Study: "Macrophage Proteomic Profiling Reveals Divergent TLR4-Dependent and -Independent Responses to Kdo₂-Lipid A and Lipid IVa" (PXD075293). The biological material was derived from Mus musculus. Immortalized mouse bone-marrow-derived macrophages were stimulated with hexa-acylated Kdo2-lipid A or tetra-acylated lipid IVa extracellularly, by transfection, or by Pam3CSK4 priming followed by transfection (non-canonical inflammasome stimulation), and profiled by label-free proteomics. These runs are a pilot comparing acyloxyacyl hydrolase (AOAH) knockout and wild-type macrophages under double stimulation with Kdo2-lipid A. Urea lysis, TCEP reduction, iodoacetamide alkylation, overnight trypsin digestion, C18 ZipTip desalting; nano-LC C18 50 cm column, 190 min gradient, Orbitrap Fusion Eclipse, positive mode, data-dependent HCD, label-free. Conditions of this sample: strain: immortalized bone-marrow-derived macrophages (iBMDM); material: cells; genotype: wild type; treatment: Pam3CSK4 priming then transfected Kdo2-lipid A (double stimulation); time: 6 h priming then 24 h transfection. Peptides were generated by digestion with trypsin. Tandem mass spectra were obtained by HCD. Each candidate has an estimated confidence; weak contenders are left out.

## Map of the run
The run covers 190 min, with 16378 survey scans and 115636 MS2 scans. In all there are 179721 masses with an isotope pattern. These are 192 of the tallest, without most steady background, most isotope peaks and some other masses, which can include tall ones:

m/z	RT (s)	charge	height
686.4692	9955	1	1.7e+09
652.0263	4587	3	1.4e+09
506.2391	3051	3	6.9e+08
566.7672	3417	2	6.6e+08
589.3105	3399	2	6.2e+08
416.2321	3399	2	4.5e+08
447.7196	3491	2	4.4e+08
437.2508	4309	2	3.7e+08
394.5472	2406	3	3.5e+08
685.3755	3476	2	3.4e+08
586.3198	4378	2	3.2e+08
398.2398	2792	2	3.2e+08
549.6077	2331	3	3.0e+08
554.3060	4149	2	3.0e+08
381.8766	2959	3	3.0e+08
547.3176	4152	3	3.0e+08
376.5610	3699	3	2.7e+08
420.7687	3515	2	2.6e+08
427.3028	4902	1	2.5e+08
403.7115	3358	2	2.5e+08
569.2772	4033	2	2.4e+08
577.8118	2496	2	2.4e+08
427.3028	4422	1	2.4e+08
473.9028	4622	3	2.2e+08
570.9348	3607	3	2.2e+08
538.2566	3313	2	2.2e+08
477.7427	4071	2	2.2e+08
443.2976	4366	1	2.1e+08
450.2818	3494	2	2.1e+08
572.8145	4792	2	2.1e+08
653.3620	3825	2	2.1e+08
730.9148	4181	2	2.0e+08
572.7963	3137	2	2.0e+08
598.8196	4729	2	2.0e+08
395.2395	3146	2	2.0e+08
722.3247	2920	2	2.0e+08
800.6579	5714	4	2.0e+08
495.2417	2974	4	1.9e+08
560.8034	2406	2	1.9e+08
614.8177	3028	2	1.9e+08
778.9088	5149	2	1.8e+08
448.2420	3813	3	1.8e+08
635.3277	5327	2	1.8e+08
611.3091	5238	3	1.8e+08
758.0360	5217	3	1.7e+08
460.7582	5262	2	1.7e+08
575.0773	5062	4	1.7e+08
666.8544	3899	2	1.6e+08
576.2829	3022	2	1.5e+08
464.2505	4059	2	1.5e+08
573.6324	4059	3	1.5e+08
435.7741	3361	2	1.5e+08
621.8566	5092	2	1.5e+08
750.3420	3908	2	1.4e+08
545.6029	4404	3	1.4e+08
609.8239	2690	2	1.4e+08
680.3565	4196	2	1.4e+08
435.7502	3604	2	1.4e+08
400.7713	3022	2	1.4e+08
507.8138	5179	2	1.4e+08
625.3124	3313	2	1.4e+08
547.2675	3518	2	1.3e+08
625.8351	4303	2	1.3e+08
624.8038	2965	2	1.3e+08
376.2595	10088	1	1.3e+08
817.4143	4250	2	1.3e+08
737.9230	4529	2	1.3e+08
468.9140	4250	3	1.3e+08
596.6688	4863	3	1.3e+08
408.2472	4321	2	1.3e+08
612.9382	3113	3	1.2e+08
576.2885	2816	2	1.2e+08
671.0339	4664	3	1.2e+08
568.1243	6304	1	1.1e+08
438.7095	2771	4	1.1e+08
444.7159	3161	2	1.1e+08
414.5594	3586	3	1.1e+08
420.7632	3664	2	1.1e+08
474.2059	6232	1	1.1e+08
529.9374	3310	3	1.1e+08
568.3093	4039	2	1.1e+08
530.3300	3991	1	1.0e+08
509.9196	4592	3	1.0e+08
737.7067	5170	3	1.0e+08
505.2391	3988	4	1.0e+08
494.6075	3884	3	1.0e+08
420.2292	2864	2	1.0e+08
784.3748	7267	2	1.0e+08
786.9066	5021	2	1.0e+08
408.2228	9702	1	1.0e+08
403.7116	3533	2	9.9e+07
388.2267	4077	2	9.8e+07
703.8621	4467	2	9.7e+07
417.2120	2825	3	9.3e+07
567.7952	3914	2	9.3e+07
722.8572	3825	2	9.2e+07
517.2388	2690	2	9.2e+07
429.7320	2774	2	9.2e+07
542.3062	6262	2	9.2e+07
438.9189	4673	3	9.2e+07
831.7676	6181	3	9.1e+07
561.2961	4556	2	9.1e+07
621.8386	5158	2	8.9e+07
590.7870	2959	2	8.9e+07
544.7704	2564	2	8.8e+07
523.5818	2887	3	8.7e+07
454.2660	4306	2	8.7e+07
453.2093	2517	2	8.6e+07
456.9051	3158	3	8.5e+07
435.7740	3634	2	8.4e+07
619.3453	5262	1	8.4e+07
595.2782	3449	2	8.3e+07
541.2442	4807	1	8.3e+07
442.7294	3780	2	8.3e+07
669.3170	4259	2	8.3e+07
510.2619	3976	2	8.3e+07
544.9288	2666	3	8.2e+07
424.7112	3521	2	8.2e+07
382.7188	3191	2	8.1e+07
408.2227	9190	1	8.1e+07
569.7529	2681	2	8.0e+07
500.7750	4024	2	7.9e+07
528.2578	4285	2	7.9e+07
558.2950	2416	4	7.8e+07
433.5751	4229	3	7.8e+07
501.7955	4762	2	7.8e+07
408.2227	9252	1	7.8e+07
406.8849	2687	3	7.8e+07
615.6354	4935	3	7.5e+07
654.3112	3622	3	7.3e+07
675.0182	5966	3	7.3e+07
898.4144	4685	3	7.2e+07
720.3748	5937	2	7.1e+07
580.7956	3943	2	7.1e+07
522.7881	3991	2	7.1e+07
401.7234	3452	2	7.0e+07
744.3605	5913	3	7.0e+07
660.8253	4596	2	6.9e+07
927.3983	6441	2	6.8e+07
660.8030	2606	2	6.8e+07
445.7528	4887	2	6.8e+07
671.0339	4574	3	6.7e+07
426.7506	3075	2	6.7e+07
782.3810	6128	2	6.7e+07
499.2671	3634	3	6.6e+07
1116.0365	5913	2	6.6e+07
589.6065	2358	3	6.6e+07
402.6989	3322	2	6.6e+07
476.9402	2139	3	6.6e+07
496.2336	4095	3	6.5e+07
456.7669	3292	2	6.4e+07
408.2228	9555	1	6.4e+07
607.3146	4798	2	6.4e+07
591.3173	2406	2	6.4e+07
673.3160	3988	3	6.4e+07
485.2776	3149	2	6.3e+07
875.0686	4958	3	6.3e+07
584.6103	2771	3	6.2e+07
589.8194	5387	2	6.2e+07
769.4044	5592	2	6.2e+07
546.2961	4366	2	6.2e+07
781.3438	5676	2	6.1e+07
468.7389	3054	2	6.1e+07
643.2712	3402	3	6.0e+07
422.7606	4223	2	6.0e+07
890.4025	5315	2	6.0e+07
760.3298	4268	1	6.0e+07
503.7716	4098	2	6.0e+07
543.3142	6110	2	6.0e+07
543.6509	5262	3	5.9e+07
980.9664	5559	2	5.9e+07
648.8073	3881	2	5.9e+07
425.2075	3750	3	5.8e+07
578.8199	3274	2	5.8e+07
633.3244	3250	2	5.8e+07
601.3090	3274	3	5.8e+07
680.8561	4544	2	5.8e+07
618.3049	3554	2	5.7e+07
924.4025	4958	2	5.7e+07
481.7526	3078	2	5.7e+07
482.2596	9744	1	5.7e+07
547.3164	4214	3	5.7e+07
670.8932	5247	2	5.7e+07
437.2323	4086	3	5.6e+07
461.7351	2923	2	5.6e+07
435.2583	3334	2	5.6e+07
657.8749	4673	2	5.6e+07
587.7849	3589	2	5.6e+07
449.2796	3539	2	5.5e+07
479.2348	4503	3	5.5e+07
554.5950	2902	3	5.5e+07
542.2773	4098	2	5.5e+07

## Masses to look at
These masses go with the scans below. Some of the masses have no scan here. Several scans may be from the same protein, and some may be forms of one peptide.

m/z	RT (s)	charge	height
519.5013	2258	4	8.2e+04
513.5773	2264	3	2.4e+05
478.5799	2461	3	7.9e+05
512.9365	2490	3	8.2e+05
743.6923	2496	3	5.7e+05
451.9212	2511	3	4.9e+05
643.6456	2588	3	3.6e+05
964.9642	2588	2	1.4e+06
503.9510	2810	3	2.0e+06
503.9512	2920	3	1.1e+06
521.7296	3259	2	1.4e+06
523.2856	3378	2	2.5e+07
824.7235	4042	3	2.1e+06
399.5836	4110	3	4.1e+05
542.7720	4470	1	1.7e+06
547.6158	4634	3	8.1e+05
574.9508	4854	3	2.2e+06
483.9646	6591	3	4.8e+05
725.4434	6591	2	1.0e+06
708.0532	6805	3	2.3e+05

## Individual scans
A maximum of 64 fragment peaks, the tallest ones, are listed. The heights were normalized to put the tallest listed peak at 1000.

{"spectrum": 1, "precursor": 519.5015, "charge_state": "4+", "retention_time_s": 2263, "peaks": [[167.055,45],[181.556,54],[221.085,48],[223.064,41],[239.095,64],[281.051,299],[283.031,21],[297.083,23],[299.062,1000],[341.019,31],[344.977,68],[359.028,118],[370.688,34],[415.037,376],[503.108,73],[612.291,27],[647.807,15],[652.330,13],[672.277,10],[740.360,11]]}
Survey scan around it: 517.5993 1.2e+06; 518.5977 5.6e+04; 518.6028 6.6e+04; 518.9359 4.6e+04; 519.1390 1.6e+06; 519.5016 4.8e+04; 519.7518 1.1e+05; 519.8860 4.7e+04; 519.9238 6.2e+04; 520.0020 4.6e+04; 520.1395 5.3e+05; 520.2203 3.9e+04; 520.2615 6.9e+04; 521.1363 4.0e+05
Interpreted peaks:
| m/z | ion |
|---|---|
| 652.33 | y6 |
| 612.29 | b11++ |
| 647.81 | b12++ |
Top hit: RLVHQNSASDDAEASM[+15.9949]ISK
Certainty: possible
Source protein: Cullin-1 (Cul1, Q9WTX6), if the peptide is right

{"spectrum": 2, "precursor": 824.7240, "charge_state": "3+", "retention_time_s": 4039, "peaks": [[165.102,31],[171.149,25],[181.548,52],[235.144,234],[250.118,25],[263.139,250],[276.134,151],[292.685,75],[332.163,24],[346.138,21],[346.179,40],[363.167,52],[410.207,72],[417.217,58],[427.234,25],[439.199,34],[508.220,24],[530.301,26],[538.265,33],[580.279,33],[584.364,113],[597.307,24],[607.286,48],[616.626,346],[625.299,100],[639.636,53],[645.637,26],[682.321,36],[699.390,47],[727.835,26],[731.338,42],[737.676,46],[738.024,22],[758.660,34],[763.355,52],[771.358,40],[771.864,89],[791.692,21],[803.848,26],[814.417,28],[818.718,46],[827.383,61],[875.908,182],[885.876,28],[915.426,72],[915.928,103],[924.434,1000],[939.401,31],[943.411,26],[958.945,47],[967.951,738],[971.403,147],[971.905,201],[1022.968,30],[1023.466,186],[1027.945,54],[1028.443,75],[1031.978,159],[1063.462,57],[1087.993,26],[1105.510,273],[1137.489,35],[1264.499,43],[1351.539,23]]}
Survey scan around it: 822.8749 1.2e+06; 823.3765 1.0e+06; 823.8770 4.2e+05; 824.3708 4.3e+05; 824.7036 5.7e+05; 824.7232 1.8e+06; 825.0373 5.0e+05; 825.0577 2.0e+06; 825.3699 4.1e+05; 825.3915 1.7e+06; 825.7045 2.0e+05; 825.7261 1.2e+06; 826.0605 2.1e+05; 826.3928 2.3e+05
Interpreted peaks:
| m/z | ion |
|---|---|
| 584.36 | y5 |
| 292.69 | y5++ |
| 699.39 | y6 |
| 814.42 | y7 |
| 727.84 | y15++ |
| 763.36 | y16++ |
| 827.38 | y18++ |
| 875.91 | y19++ |
| 924.43 | y20++ |
| 967.95 | y21++ |
| 1031.98 | y22++ |
| 1105.51 | y23++ |
| 263.14 | b2 |
| 410.21 | b3 |
| 538.27 | b4 |
| 625.30 | b5 |
| 915.43 | y20-H2O++ |
| 915.93 | y20-NH3++ |
| 958.95 | y21-H2O++ |
| 1022.97 | y22-H2O++ |
| 1023.47 | y22-NH3++ |
| 607.29 | b5-H2O |
| 235.14 | a2 |
| 597.31 | a5 |
| 818.72 | precursor-H2O+++ |
| 276.13 | int. FQ |
| 363.17 | int. FQS |
| 439.20 | int. YFQ |
Top hit: VYFQSPPGAAGEGPGGADDDGPVRR
Certainty: probable
Source protein: Protein phosphatase 1 regulatory subunit 14B (Ppp1r14b, Q62084)

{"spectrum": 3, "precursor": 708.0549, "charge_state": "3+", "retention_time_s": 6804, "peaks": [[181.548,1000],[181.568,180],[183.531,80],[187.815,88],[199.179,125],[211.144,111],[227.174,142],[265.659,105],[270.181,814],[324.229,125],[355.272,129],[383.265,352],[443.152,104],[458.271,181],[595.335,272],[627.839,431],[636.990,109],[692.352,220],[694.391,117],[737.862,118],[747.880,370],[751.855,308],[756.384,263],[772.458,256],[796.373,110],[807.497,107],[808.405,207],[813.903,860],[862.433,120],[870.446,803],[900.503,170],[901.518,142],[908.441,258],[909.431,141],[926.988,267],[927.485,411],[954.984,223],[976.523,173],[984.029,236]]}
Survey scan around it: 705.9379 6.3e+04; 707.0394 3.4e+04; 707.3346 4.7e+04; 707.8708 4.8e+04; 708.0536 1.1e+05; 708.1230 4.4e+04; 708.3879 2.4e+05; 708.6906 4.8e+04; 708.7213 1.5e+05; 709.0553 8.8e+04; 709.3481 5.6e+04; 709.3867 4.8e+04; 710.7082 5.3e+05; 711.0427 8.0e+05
Interpreted peaks:
| m/z | ion |
|---|---|
| 458.27 | y4 |
| 595.34 | y5 |
| 694.39 | y6 |
| 627.84 | y11++ |
| 756.38 | y13++ |
| 813.90 | y14++ |
| 870.45 | y15++ |
| 926.99 | y16++ |
| 270.18 | b3 |
| 383.27 | b4 |
| 747.88 | y13-NH3++ |
| 355.27 | a4 |
| 199.18 | int. LL-CO |
| 227.17 | int. LL |
| 927.49 | y16++ isotope |
Top hit: GVLLLDQEGGFWLVHSVPR
Certainty: confident
Source protein: Deoxyribonuclease-2-alpha (Dnase2, P56542)

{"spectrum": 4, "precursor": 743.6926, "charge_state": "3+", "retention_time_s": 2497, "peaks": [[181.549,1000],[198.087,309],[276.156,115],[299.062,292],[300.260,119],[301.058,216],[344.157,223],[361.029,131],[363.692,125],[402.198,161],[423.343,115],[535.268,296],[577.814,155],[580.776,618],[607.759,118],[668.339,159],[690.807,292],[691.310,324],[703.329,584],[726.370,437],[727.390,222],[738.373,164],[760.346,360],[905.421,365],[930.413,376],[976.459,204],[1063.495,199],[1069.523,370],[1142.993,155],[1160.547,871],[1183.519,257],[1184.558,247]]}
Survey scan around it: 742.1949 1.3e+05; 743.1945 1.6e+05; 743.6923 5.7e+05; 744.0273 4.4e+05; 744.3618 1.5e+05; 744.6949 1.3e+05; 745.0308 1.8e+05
Interpreted peaks:
| m/z | ion |
|---|---|
| 276.16 | y2 |
| 703.33 | y7 |
| 905.42 | y9 |
| 976.46 | y10 |
| 1063.50 | y11 |
| 1160.55 | y12 |
| 580.78 | y12++ |
| 402.20 | b3 |
| 363.69 | b6++ |
| 1069.52 | b9 |
| 535.27 | b9++ |
| 344.16 | int. QSQ |
| 668.34 | int. PVQSQQ |
Top hit: DK[+57.0215]TPVQSQQPSATTPSGADEK
Certainty: unlikely
Other possibilities: [+57.0215]-DKTPVQSQQPSATTPSGADEK, unlikely; D[+57.0215]KTPVQSQQPSATTPSGADEK, unlikely
Positional isomers that this scan does not fully resolve.
Source protein: 26S proteasome non-ATPase regulatory subunit 2 (Psmd2, Q8VDM4), if the peptide is right

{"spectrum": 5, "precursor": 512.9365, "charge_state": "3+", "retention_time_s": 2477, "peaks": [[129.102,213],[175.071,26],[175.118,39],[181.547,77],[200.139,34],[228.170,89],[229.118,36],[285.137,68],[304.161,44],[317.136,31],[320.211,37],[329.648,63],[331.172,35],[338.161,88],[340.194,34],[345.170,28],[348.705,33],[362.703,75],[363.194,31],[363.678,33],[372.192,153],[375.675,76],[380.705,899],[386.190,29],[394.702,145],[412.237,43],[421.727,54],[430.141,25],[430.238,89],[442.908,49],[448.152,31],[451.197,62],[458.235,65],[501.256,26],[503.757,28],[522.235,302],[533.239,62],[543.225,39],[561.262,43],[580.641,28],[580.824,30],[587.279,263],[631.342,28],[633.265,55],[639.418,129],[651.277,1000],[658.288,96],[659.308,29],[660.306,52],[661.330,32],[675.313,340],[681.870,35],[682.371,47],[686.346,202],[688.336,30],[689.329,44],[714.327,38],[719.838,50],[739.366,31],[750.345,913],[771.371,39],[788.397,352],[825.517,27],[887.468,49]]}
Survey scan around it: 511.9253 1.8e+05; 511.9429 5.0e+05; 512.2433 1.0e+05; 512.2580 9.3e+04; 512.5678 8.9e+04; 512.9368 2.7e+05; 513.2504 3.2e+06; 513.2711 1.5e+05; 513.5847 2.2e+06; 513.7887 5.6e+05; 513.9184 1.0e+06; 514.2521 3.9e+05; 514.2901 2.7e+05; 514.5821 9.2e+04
Interpreted peaks:
| m/z | ion |
|---|---|
| 639.42 | y5 |
| 320.21 | y5++ |
| 825.52 | y7 |
| 580.82 | y10++ |
| 631.34 | y11++ |
| 681.87 | y12++ |
| 175.07 | b2 |
| 129.10 | y1-H2O |
| 682.37 | y12++ isotope |
Top hit: SSTTSM[+15.9949]TSVPK[+57.0215]PLK
Certainty: unlikely
Source protein: 26S proteasome non-ATPase regulatory subunit 2 (Psmd2, Q8VDM4), if the peptide is right

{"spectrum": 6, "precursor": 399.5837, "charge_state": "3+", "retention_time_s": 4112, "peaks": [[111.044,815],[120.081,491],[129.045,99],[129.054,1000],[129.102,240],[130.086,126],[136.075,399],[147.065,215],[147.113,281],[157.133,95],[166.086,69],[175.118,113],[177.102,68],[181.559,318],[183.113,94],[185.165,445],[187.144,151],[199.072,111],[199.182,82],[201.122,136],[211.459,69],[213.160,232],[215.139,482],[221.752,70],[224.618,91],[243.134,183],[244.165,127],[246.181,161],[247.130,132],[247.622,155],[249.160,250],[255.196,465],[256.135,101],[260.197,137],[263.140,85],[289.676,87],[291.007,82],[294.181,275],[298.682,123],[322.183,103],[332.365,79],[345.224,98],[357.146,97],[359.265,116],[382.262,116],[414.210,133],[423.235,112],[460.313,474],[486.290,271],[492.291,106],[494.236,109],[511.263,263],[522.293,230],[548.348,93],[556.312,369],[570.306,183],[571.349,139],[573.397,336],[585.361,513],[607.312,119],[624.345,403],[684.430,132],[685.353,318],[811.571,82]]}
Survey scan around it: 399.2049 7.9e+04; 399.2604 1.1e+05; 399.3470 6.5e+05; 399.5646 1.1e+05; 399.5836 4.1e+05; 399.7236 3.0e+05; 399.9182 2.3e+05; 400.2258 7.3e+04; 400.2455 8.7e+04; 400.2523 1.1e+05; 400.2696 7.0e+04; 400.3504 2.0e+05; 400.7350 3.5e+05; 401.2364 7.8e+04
Interpreted peaks:
| m/z | ion |
|---|---|
| 147.11 | y1 |
| 246.18 | y2 |
| 359.27 | y3 |
| 460.31 | y4 |
| 573.40 | y5 |
| 414.21 | b3 |
| 511.26 | b4 |
| 256.14 | b4++ |
| 624.35 | b5 |
| 129.10 | y1-H2O |
| 130.09 | y1-NH3 |
| 494.24 | b4-NH3 |
| 247.13 | b4-H2O++ |
| 247.62 | b4-NH3++ |
Top hit: QREPLLTLVK
Certainty: confident
Source protein: 26S proteasome non-ATPase regulatory subunit 2 (Psmd2, Q8VDM4)

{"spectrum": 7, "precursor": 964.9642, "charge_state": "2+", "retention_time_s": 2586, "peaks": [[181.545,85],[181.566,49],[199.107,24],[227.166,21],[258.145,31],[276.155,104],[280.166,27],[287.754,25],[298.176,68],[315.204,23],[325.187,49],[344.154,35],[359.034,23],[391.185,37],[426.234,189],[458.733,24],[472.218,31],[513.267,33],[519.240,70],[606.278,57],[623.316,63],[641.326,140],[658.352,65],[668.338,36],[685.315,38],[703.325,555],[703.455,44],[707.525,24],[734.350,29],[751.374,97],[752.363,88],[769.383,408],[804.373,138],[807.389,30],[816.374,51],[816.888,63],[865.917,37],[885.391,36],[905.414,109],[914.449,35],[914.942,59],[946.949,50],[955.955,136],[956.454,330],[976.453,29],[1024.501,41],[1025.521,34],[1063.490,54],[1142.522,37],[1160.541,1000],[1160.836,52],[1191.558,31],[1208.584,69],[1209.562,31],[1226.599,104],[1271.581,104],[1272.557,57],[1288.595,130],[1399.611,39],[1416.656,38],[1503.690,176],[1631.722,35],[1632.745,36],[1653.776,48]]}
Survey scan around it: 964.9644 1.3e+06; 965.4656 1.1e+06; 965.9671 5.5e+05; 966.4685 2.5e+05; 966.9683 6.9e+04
Interpreted peaks:
| m/z | ion |
|---|---|
| 276.16 | y2 |
| 391.19 | y3 |
| 519.24 | y5 |
| 606.28 | y6 |
| 703.33 | y7 |
| 804.37 | y8 |
| 905.41 | y9 |
| 976.45 | y10 |
| 1063.49 | y11 |
| 1160.54 | y12 |
| 1288.60 | y13 |
| 1416.66 | y14 |
| 1503.69 | y15 |
| 1631.72 | y16 |
| 816.37 | y16++ |
| 865.92 | y17++ |
| 914.45 | y18++ |
| 199.11 | b2 |
| 298.18 | b3 |
| 426.23 | b4 |
| 513.27 | b5 |
| 641.33 | b6 |
| 769.38 | b7 |
| 1024.50 | b10 |
| 1226.60 | b12 |
| 1653.78 | b17 |
| 258.15 | y2-H2O |
| 685.32 | y7-H2O |
| 1142.52 | y12-H2O |
| 1271.58 | y13-NH3 |
| 1399.61 | y14-NH3 |
| 280.17 | b3-H2O |
| 623.32 | b6-H2O |
| 751.37 | b7-H2O |
| 1208.58 | b12-H2O |
| 1209.56 | b12-NH3 |
| 955.96 | precursor-H2O++ |
| 956.45 | precursor-NH3++ |
| 325.19 | int. PVQ |
| 344.15 | int. QSQ |
| 472.22 | int. QSQQ |
| 668.34 | int. PVQSQQ |
Top hit: TPVQSQQPSATTPSGADEK
Certainty: confident
Source protein: 26S proteasome non-ATPase regulatory subunit 2 (Psmd2, Q8VDM4)

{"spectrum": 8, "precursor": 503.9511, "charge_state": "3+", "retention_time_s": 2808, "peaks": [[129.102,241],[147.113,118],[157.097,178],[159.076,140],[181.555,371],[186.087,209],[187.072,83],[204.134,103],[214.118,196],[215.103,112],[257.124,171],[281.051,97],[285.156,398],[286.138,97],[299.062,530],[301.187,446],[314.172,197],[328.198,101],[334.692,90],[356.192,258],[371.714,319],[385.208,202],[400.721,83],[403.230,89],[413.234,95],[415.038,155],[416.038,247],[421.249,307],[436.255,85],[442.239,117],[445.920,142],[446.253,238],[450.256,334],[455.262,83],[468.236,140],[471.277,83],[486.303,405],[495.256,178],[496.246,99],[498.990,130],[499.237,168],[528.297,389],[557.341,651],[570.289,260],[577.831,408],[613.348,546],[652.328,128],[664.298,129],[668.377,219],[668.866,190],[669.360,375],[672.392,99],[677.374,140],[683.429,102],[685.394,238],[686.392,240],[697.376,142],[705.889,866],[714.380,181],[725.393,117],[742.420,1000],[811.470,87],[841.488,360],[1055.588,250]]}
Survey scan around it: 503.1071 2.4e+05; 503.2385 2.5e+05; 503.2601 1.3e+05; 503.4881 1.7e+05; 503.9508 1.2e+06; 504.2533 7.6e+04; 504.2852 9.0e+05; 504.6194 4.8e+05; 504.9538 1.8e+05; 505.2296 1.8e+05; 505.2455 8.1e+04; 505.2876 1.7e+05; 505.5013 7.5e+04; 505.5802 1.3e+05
Interpreted peaks:
| m/z | ion |
|---|---|
| 204.13 | y1 |
| 301.19 | y2 |
| 486.30 | y4 |
| 557.34 | y5 |
| 685.39 | y6 |
| 742.42 | y7 |
| 371.71 | y7++ |
| 841.49 | y8 |
| 421.25 | y8++ |
| 1055.59 | y10 |
| 528.30 | y10++ |
| 577.83 | y11++ |
| 613.35 | y12++ |
| 677.37 | y13++ |
| 705.89 | y14++ |
| 157.10 | b2 |
| 285.16 | b3 |
| 356.19 | b4 |
| 455.26 | b5 |
| 570.29 | b6 |
| 669.36 | b7 |
| 668.38 | y6-NH3 |
| 334.69 | y6-NH3++ |
| 725.39 | y7-NH3 |
| 668.87 | y13-NH3++ |
| 697.38 | y14-NH3++ |
| 652.33 | b7-NH3 |
| 129.10 | a2 |
| 328.20 | a4 |
| 186.09 | int. GQ |
| 215.10 | int. VD |
| 257.12 | int. GQA |
| 286.14 | int. AVD |
| 314.17 | int. VDV |
| 385.21 | int. AVDV |
Top hit: VGQAVDVVGQAGKPK[+57.0215]
Certainty: unlikely
Other possibilities: VGQAVDVVGQAGK[+57.0215]PK, unlikely
Positional isomers that this scan does not fully resolve.
Source protein: 26S proteasome non-ATPase regulatory subunit 2 (Psmd2, Q8VDM4), if the peptide is right

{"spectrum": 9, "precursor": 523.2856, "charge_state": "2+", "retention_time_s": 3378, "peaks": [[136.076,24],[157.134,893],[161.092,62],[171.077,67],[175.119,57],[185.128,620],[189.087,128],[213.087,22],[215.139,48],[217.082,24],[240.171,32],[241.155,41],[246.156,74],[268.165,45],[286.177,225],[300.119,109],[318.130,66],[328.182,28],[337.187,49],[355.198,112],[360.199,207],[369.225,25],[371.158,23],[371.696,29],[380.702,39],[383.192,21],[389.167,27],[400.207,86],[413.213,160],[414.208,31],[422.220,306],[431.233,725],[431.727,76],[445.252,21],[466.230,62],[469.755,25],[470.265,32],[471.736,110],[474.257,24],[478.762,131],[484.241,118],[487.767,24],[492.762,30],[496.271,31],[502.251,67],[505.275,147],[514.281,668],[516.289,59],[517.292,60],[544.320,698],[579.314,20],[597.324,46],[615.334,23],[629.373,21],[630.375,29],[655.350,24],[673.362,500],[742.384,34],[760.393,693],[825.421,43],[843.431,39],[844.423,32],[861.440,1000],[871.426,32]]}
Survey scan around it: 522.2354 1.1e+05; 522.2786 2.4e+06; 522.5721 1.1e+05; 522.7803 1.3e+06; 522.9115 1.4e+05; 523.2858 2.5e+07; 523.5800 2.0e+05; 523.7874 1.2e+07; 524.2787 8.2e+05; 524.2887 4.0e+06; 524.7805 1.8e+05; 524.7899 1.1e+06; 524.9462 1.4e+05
Interpreted peaks:
| m/z | ion |
|---|---|
| 175.12 | y1 |
| 246.16 | y2 |
| 360.20 | y3 |
| 431.23 | y4 |
| 544.32 | y5 |
| 673.36 | y6 |
| 337.19 | y6++ |
| 760.39 | y7 |
| 380.70 | y7++ |
| 861.44 | y8 |
| 487.77 | y9++ |
| 185.13 | b2 |
| 286.18 | b3 |
| 502.25 | b5 |
| 615.33 | b6 |
| 414.21 | y4-NH3 |
| 655.35 | y6-H2O |
| 328.18 | y6-H2O++ |
| 742.38 | y7-H2O |
| 371.70 | y7-H2O++ |
| 843.43 | y8-H2O |
| 844.42 | y8-NH3 |
| 422.22 | y8-H2O++ |
| 478.76 | y9-H2O++ |
| 268.17 | b3-H2O |
| 355.20 | b4-H2O |
| 484.24 | b5-H2O |
| 597.32 | b6-H2O |
| 157.13 | a2 |
| 474.26 | a5 |
| 514.28 | precursor-H2O++ |
| 161.09 | int. TS-CO |
| 171.08 | int. TS-H2O |
| 189.09 | int. TS |
| 215.14 | int. LT |
| 217.08 | int. SE |
| 300.12 | int. TSE-H2O |
| 318.13 | int. TSE |
Top hit: ALTSELANAR
Certainty: confident
Source protein: Moesin (Msn, P26041)

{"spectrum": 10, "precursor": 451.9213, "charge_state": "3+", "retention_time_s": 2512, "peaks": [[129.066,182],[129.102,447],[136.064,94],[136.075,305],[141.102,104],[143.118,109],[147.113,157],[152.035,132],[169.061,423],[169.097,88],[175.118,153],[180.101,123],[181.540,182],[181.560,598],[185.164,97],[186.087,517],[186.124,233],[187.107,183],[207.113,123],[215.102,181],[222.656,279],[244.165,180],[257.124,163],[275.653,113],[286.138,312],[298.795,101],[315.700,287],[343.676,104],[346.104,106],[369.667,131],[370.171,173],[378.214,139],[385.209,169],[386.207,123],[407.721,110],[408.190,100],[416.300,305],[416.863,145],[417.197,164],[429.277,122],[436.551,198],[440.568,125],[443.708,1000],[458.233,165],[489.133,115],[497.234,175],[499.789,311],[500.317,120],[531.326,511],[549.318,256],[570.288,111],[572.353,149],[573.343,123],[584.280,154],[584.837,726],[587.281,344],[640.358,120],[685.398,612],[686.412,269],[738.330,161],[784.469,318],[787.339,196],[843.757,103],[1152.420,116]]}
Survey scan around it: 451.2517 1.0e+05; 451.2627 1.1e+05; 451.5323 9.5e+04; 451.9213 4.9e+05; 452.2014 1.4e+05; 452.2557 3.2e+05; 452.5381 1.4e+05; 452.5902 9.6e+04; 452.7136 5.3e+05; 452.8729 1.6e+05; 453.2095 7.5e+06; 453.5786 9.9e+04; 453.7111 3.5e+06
Interpreted peaks:
| m/z | ion |
|---|---|
| 147.11 | y1 |
| 244.17 | y2 |
| 429.28 | y4 |
| 500.32 | y5 |
| 685.40 | y7 |
| 784.47 | y8 |
| 499.79 | y10++ |
| 549.32 | y11++ |
| 584.84 | y12++ |
| 186.09 | b2 |
| 257.12 | b3 |
| 570.29 | b6 |
| 129.10 | y1-H2O |
| 640.36 | y13-NH3++ |
| 169.06 | b2-NH3 |
| 286.14 | int. AVD |
| 385.21 | int. AVDV |
Top hit: GQAVDVVGQAGKPK
Certainty: confident
Source protein: 26S proteasome non-ATPase regulatory subunit 2 (Psmd2, Q8VDM4)

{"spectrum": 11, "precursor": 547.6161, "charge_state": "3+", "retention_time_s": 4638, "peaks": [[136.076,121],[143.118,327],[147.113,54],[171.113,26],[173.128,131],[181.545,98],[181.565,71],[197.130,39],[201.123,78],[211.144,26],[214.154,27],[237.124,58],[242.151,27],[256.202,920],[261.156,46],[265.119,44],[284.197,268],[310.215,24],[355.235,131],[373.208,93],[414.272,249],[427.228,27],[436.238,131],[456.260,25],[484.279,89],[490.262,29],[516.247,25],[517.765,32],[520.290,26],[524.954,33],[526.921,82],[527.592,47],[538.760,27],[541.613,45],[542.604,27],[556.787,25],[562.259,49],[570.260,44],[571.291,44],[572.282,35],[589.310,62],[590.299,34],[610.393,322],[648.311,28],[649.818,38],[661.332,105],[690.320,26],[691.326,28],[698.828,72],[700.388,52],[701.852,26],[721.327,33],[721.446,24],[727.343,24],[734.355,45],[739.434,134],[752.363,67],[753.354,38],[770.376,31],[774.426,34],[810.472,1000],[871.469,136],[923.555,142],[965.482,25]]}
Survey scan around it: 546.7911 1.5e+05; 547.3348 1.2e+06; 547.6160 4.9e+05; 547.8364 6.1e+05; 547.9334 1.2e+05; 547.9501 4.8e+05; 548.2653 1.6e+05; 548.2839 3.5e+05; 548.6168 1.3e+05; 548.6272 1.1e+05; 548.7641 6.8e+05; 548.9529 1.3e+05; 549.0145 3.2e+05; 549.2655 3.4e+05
Interpreted peaks:
| m/z | ion |
|---|---|
| 147.11 | y1 |
| 562.26 | y4 |
| 661.33 | y5 |
| 774.43 | y6 |
| 871.47 | y7 |
| 436.24 | y7++ |
| 517.77 | y8++ |
| 649.82 | y10++ |
| 242.15 | b2 |
| 770.38 | b6 |
| 427.23 | y7-H2O++ |
| 589.31 | b5-H2O |
| 752.36 | b6-H2O |
| 753.35 | b6-NH3 |
| 214.15 | a2 |
| 541.61 | precursor-H2O+++ |
| 136.08 | imm Y |
Top hit: QLTYTYPLVYDHK
Certainty: confident
Source protein: Deoxyribonuclease-2-alpha (Dnase2, P56542)

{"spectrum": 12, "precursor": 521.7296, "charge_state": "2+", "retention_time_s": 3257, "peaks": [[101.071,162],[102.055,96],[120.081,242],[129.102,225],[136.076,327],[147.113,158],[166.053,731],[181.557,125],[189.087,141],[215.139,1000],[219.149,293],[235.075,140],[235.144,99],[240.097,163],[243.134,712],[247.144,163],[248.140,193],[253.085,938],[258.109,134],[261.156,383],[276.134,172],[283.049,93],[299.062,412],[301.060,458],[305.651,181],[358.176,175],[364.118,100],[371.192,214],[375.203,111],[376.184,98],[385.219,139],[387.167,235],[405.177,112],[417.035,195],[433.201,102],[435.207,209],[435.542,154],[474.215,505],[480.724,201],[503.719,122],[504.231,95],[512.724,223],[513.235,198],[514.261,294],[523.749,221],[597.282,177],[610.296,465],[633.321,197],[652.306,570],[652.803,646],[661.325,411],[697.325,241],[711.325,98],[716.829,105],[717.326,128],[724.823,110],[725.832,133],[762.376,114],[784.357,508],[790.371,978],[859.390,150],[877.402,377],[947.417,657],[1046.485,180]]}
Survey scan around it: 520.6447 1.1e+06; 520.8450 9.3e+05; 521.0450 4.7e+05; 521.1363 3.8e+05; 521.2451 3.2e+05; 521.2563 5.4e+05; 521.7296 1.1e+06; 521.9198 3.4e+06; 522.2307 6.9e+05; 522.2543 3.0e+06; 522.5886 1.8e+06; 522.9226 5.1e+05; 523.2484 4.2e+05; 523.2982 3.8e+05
Interpreted peaks:
| m/z | ion |
|---|---|
| 166.05 | y1 |
| 253.09 | y2 |
| 385.22 | b3 |
| 514.26 | b4 |
| 661.33 | b5 |
| 790.37 | b6 |
| 877.40 | b7 |
| 189.09 | y2-CH4SO |
| 235.08 | y2-H2O |
| 364.12 | y3-H2O |
| 859.39 | b7-H2O |
| 762.38 | a6 |
| 512.72 | precursor-H2O++ |
| 102.06 | imm E |
| 120.08 | imm F |
Top hit: RIDEFESM[+15.9949]
Certainty: confident
Source protein: Moesin (Msn, P26041) (or a close relative)

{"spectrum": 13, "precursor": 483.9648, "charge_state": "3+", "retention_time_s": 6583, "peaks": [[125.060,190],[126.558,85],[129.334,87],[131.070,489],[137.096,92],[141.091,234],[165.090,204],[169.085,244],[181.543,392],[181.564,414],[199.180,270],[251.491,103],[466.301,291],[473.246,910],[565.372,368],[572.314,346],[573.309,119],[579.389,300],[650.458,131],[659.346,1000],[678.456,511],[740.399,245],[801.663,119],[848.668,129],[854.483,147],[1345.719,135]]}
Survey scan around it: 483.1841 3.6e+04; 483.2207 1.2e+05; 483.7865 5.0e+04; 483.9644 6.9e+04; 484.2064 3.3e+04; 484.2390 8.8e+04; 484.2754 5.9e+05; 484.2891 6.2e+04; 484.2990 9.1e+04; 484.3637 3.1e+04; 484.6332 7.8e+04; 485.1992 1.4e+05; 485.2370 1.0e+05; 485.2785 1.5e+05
Interpreted peaks:
| m/z | ion |
|---|---|
| 473.25 | y4 |
| 572.31 | y5 |
| 659.35 | y6 |
| 565.37 | b6 |
| 678.46 | b7 |
| 650.46 | a7 |
| 466.30 | int. PLALA |
| 579.39 | int. PLALAL |
Top hit: VPLALALISVSNPR
Certainty: probable
Source protein: 26S proteasome non-ATPase regulatory subunit 2 (Psmd2, Q8VDM4)

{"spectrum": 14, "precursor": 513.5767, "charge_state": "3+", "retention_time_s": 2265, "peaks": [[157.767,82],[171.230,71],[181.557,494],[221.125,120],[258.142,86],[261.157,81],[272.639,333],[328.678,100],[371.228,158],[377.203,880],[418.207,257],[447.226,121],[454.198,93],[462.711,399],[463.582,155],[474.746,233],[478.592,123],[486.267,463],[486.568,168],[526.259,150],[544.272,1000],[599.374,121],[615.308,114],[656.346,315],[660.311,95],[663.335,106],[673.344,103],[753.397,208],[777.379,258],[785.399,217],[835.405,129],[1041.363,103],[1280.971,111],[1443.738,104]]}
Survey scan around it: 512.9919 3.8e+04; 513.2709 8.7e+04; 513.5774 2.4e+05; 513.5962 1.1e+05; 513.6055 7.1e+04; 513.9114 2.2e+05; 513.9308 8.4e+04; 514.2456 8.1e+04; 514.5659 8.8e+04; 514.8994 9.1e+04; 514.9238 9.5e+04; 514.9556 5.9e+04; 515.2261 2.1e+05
Interpreted peaks:
| m/z | ion |
|---|---|
| 261.16 | y2 |
| 447.23 | y4 |
| 544.27 | y5 |
| 272.64 | y5++ |
| 615.31 | y6 |
| 258.14 | b2 |
| 371.23 | b3 |
| 663.34 | b5 |
| 777.38 | b6 |
| 462.71 | b7++ |
| 526.26 | y5-H2O |
| 454.20 | b7-NH3++ |
Top hit: KEIYENM[+15.9949]APGENK
Certainty: confident
Source protein: 26S proteasome non-ATPase regulatory subunit 2 (Psmd2, Q8VDM4)

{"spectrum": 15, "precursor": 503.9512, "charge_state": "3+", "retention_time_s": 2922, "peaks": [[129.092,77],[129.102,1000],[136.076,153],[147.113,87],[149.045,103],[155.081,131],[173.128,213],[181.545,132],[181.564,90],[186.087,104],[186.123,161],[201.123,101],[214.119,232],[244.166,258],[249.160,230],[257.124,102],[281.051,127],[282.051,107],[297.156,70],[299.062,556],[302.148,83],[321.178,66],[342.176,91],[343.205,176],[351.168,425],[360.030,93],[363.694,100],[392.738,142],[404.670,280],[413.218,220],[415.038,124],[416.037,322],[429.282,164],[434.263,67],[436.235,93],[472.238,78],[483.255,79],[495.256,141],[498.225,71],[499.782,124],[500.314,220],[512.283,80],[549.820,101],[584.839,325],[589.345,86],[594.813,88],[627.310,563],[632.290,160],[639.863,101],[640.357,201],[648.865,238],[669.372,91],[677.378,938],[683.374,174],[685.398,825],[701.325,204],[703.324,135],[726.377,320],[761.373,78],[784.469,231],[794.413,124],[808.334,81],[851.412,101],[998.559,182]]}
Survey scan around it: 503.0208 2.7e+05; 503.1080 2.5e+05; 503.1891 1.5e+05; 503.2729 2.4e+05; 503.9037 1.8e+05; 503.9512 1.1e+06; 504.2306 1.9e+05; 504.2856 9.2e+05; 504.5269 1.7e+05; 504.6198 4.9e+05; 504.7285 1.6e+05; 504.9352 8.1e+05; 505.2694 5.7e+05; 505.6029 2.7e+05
Compared with scan 10, the neutral mass is about 156.09 Da heavier. Recurring here: that scan's y1, y2, y4, y5, y7, y8, y10++ and y12++. Shifted by that mass: scan 10's b2 to 342.18 (b3 here), b3 to 413.22 (b4 here), b6 to 726.38 (b7 here).
Interpreted peaks:
| m/z | ion |
|---|---|
| 147.11 | y1 |
| 244.17 | y2 |
| 429.28 | y4 |
| 500.31 | y5 |
| 685.40 | y7 |
| 343.21 | y7++ |
| 784.47 | y8 |
| 392.74 | y8++ |
| 998.56 | y10 |
| 499.78 | y10++ |
| 584.84 | y12++ |
| 648.87 | y13++ |
| 677.38 | y14++ |
| 214.12 | b2 |
| 342.18 | b3 |
| 413.22 | b4 |
| 512.28 | b5 |
| 627.31 | b6 |
| 726.38 | b7 |
| 639.86 | y13-H2O++ |
| 640.36 | y13-NH3++ |
| 495.26 | b5-NH3 |
| 129.10 | a1 |
| 186.12 | a2 |
| 186.09 | int. GQ |
| 257.12 | int. GQA |
Top hit: [+57.0215]-VGQAVDVVGQAGKPK
Certainty: probable
Source protein: 26S proteasome non-ATPase regulatory subunit 2 (Psmd2, Q8VDM4)

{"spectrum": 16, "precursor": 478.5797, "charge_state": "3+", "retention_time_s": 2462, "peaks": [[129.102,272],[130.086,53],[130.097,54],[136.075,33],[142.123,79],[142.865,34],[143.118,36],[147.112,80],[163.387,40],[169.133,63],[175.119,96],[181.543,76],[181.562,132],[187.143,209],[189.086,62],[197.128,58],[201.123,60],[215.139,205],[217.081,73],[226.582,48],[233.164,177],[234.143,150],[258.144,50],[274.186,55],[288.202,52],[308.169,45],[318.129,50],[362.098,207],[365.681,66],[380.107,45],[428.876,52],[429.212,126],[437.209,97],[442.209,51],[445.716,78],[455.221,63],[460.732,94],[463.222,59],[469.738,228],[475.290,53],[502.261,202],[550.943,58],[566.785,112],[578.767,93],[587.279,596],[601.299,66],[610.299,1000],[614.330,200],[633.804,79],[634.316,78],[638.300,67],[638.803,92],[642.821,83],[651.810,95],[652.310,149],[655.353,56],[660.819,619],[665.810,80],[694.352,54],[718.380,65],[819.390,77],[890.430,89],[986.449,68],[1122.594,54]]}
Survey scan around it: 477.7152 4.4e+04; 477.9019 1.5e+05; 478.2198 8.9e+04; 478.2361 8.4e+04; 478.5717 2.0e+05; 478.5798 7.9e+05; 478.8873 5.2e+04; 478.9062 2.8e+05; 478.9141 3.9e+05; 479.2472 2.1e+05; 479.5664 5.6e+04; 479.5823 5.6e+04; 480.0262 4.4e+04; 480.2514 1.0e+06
Interpreted peaks:
| m/z | ion |
|---|---|
| 147.11 | y1 |
| 234.14 | y2 |
| 634.32 | y5 |
| 819.39 | y7 |
| 890.43 | y8 |
| 445.72 | y8++ |
| 502.26 | y9++ |
| 566.79 | y10++ |
| 610.30 | y11++ |
| 660.82 | y12++ |
| 215.14 | b2 |
| 129.10 | y1-H2O |
| 130.09 | y1-NH3 |
| 437.21 | y8-NH3++ |
| 601.30 | y11-H2O++ |
| 651.81 | y12-H2O++ |
| 652.31 | y12-NH3++ |
| 197.13 | b2-H2O |
| 187.14 | a2 |
| 189.09 | int. TS |
| 217.08 | int. SE |
| 318.13 | int. TSE |
Top hit: LTSELANARDESK
Certainty: confident
Source protein: Moesin (Msn, P26041)

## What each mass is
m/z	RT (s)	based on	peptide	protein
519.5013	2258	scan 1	RLVHQNSASDDAEASM[+15.9949]ISK (uncertain)	Cul1, if the peptide is right
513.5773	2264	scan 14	KEIYENM[+15.9949]APGENK	Psmd2
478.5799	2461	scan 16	LTSELANARDESK	Msn
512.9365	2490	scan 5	SSTTSM[+15.9949]TSVPK[+57.0215]PLK (only a guess)	Psmd2, if the peptide is right
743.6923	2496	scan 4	DK[+57.0215]TPVQSQQPSATTPSGADEK (only a guess)	Psmd2, if the peptide is right
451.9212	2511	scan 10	GQAVDVVGQAGKPK	Psmd2
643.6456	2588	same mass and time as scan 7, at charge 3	TPVQSQQPSATTPSGADEK	Psmd2
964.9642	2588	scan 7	TPVQSQQPSATTPSGADEK	Psmd2
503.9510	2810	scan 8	VGQAVDVVGQAGKPK[+57.0215] (only a guess)	Psmd2, if the peptide is right
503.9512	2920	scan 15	[+57.0215]-VGQAVDVVGQAGKPK	Psmd2
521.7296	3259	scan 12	RIDEFESM[+15.9949]	Msn (or a close relative)
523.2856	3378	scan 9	ALTSELANAR	Msn
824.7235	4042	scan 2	VYFQSPPGAAGEGPGGADDDGPVRR	Ppp1r14b
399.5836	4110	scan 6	QREPLLTLVK	Psmd2
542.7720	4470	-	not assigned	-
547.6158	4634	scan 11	QLTYTYPLVYDHK	Dnase2
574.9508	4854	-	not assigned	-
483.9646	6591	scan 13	VPLALALISVSNPR	Psmd2
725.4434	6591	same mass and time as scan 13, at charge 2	VPLALALISVSNPR	Psmd2
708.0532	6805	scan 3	GVLLLDQEGGFWLVHSVPR	Dnase2

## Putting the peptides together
- Scans 3 and 11: 2 peptides of Deoxyribonuclease-2-alpha (Dnase2, P56542). These scans cover residues 118-136 and 175-187 of its 353 residues.
- Scans 6, 7, 10, 13, 14 and 15: 6 peptides of 26S proteasome non-ATPase regulatory subunit 2 (Psmd2, Q8VDM4). These scans cover residues 9-27, 107-119, 180-189, 690-703 and 846-860 of its 908 residues. Scans 4, 5 and 8 may belong here too.
- Scans 9, 12 and 16: 3 peptides of Moesin (Msn, P26041). These scans cover residues 524-537 and 570-577 of its 577 residues. 1 of the peptides could also come from a close relative.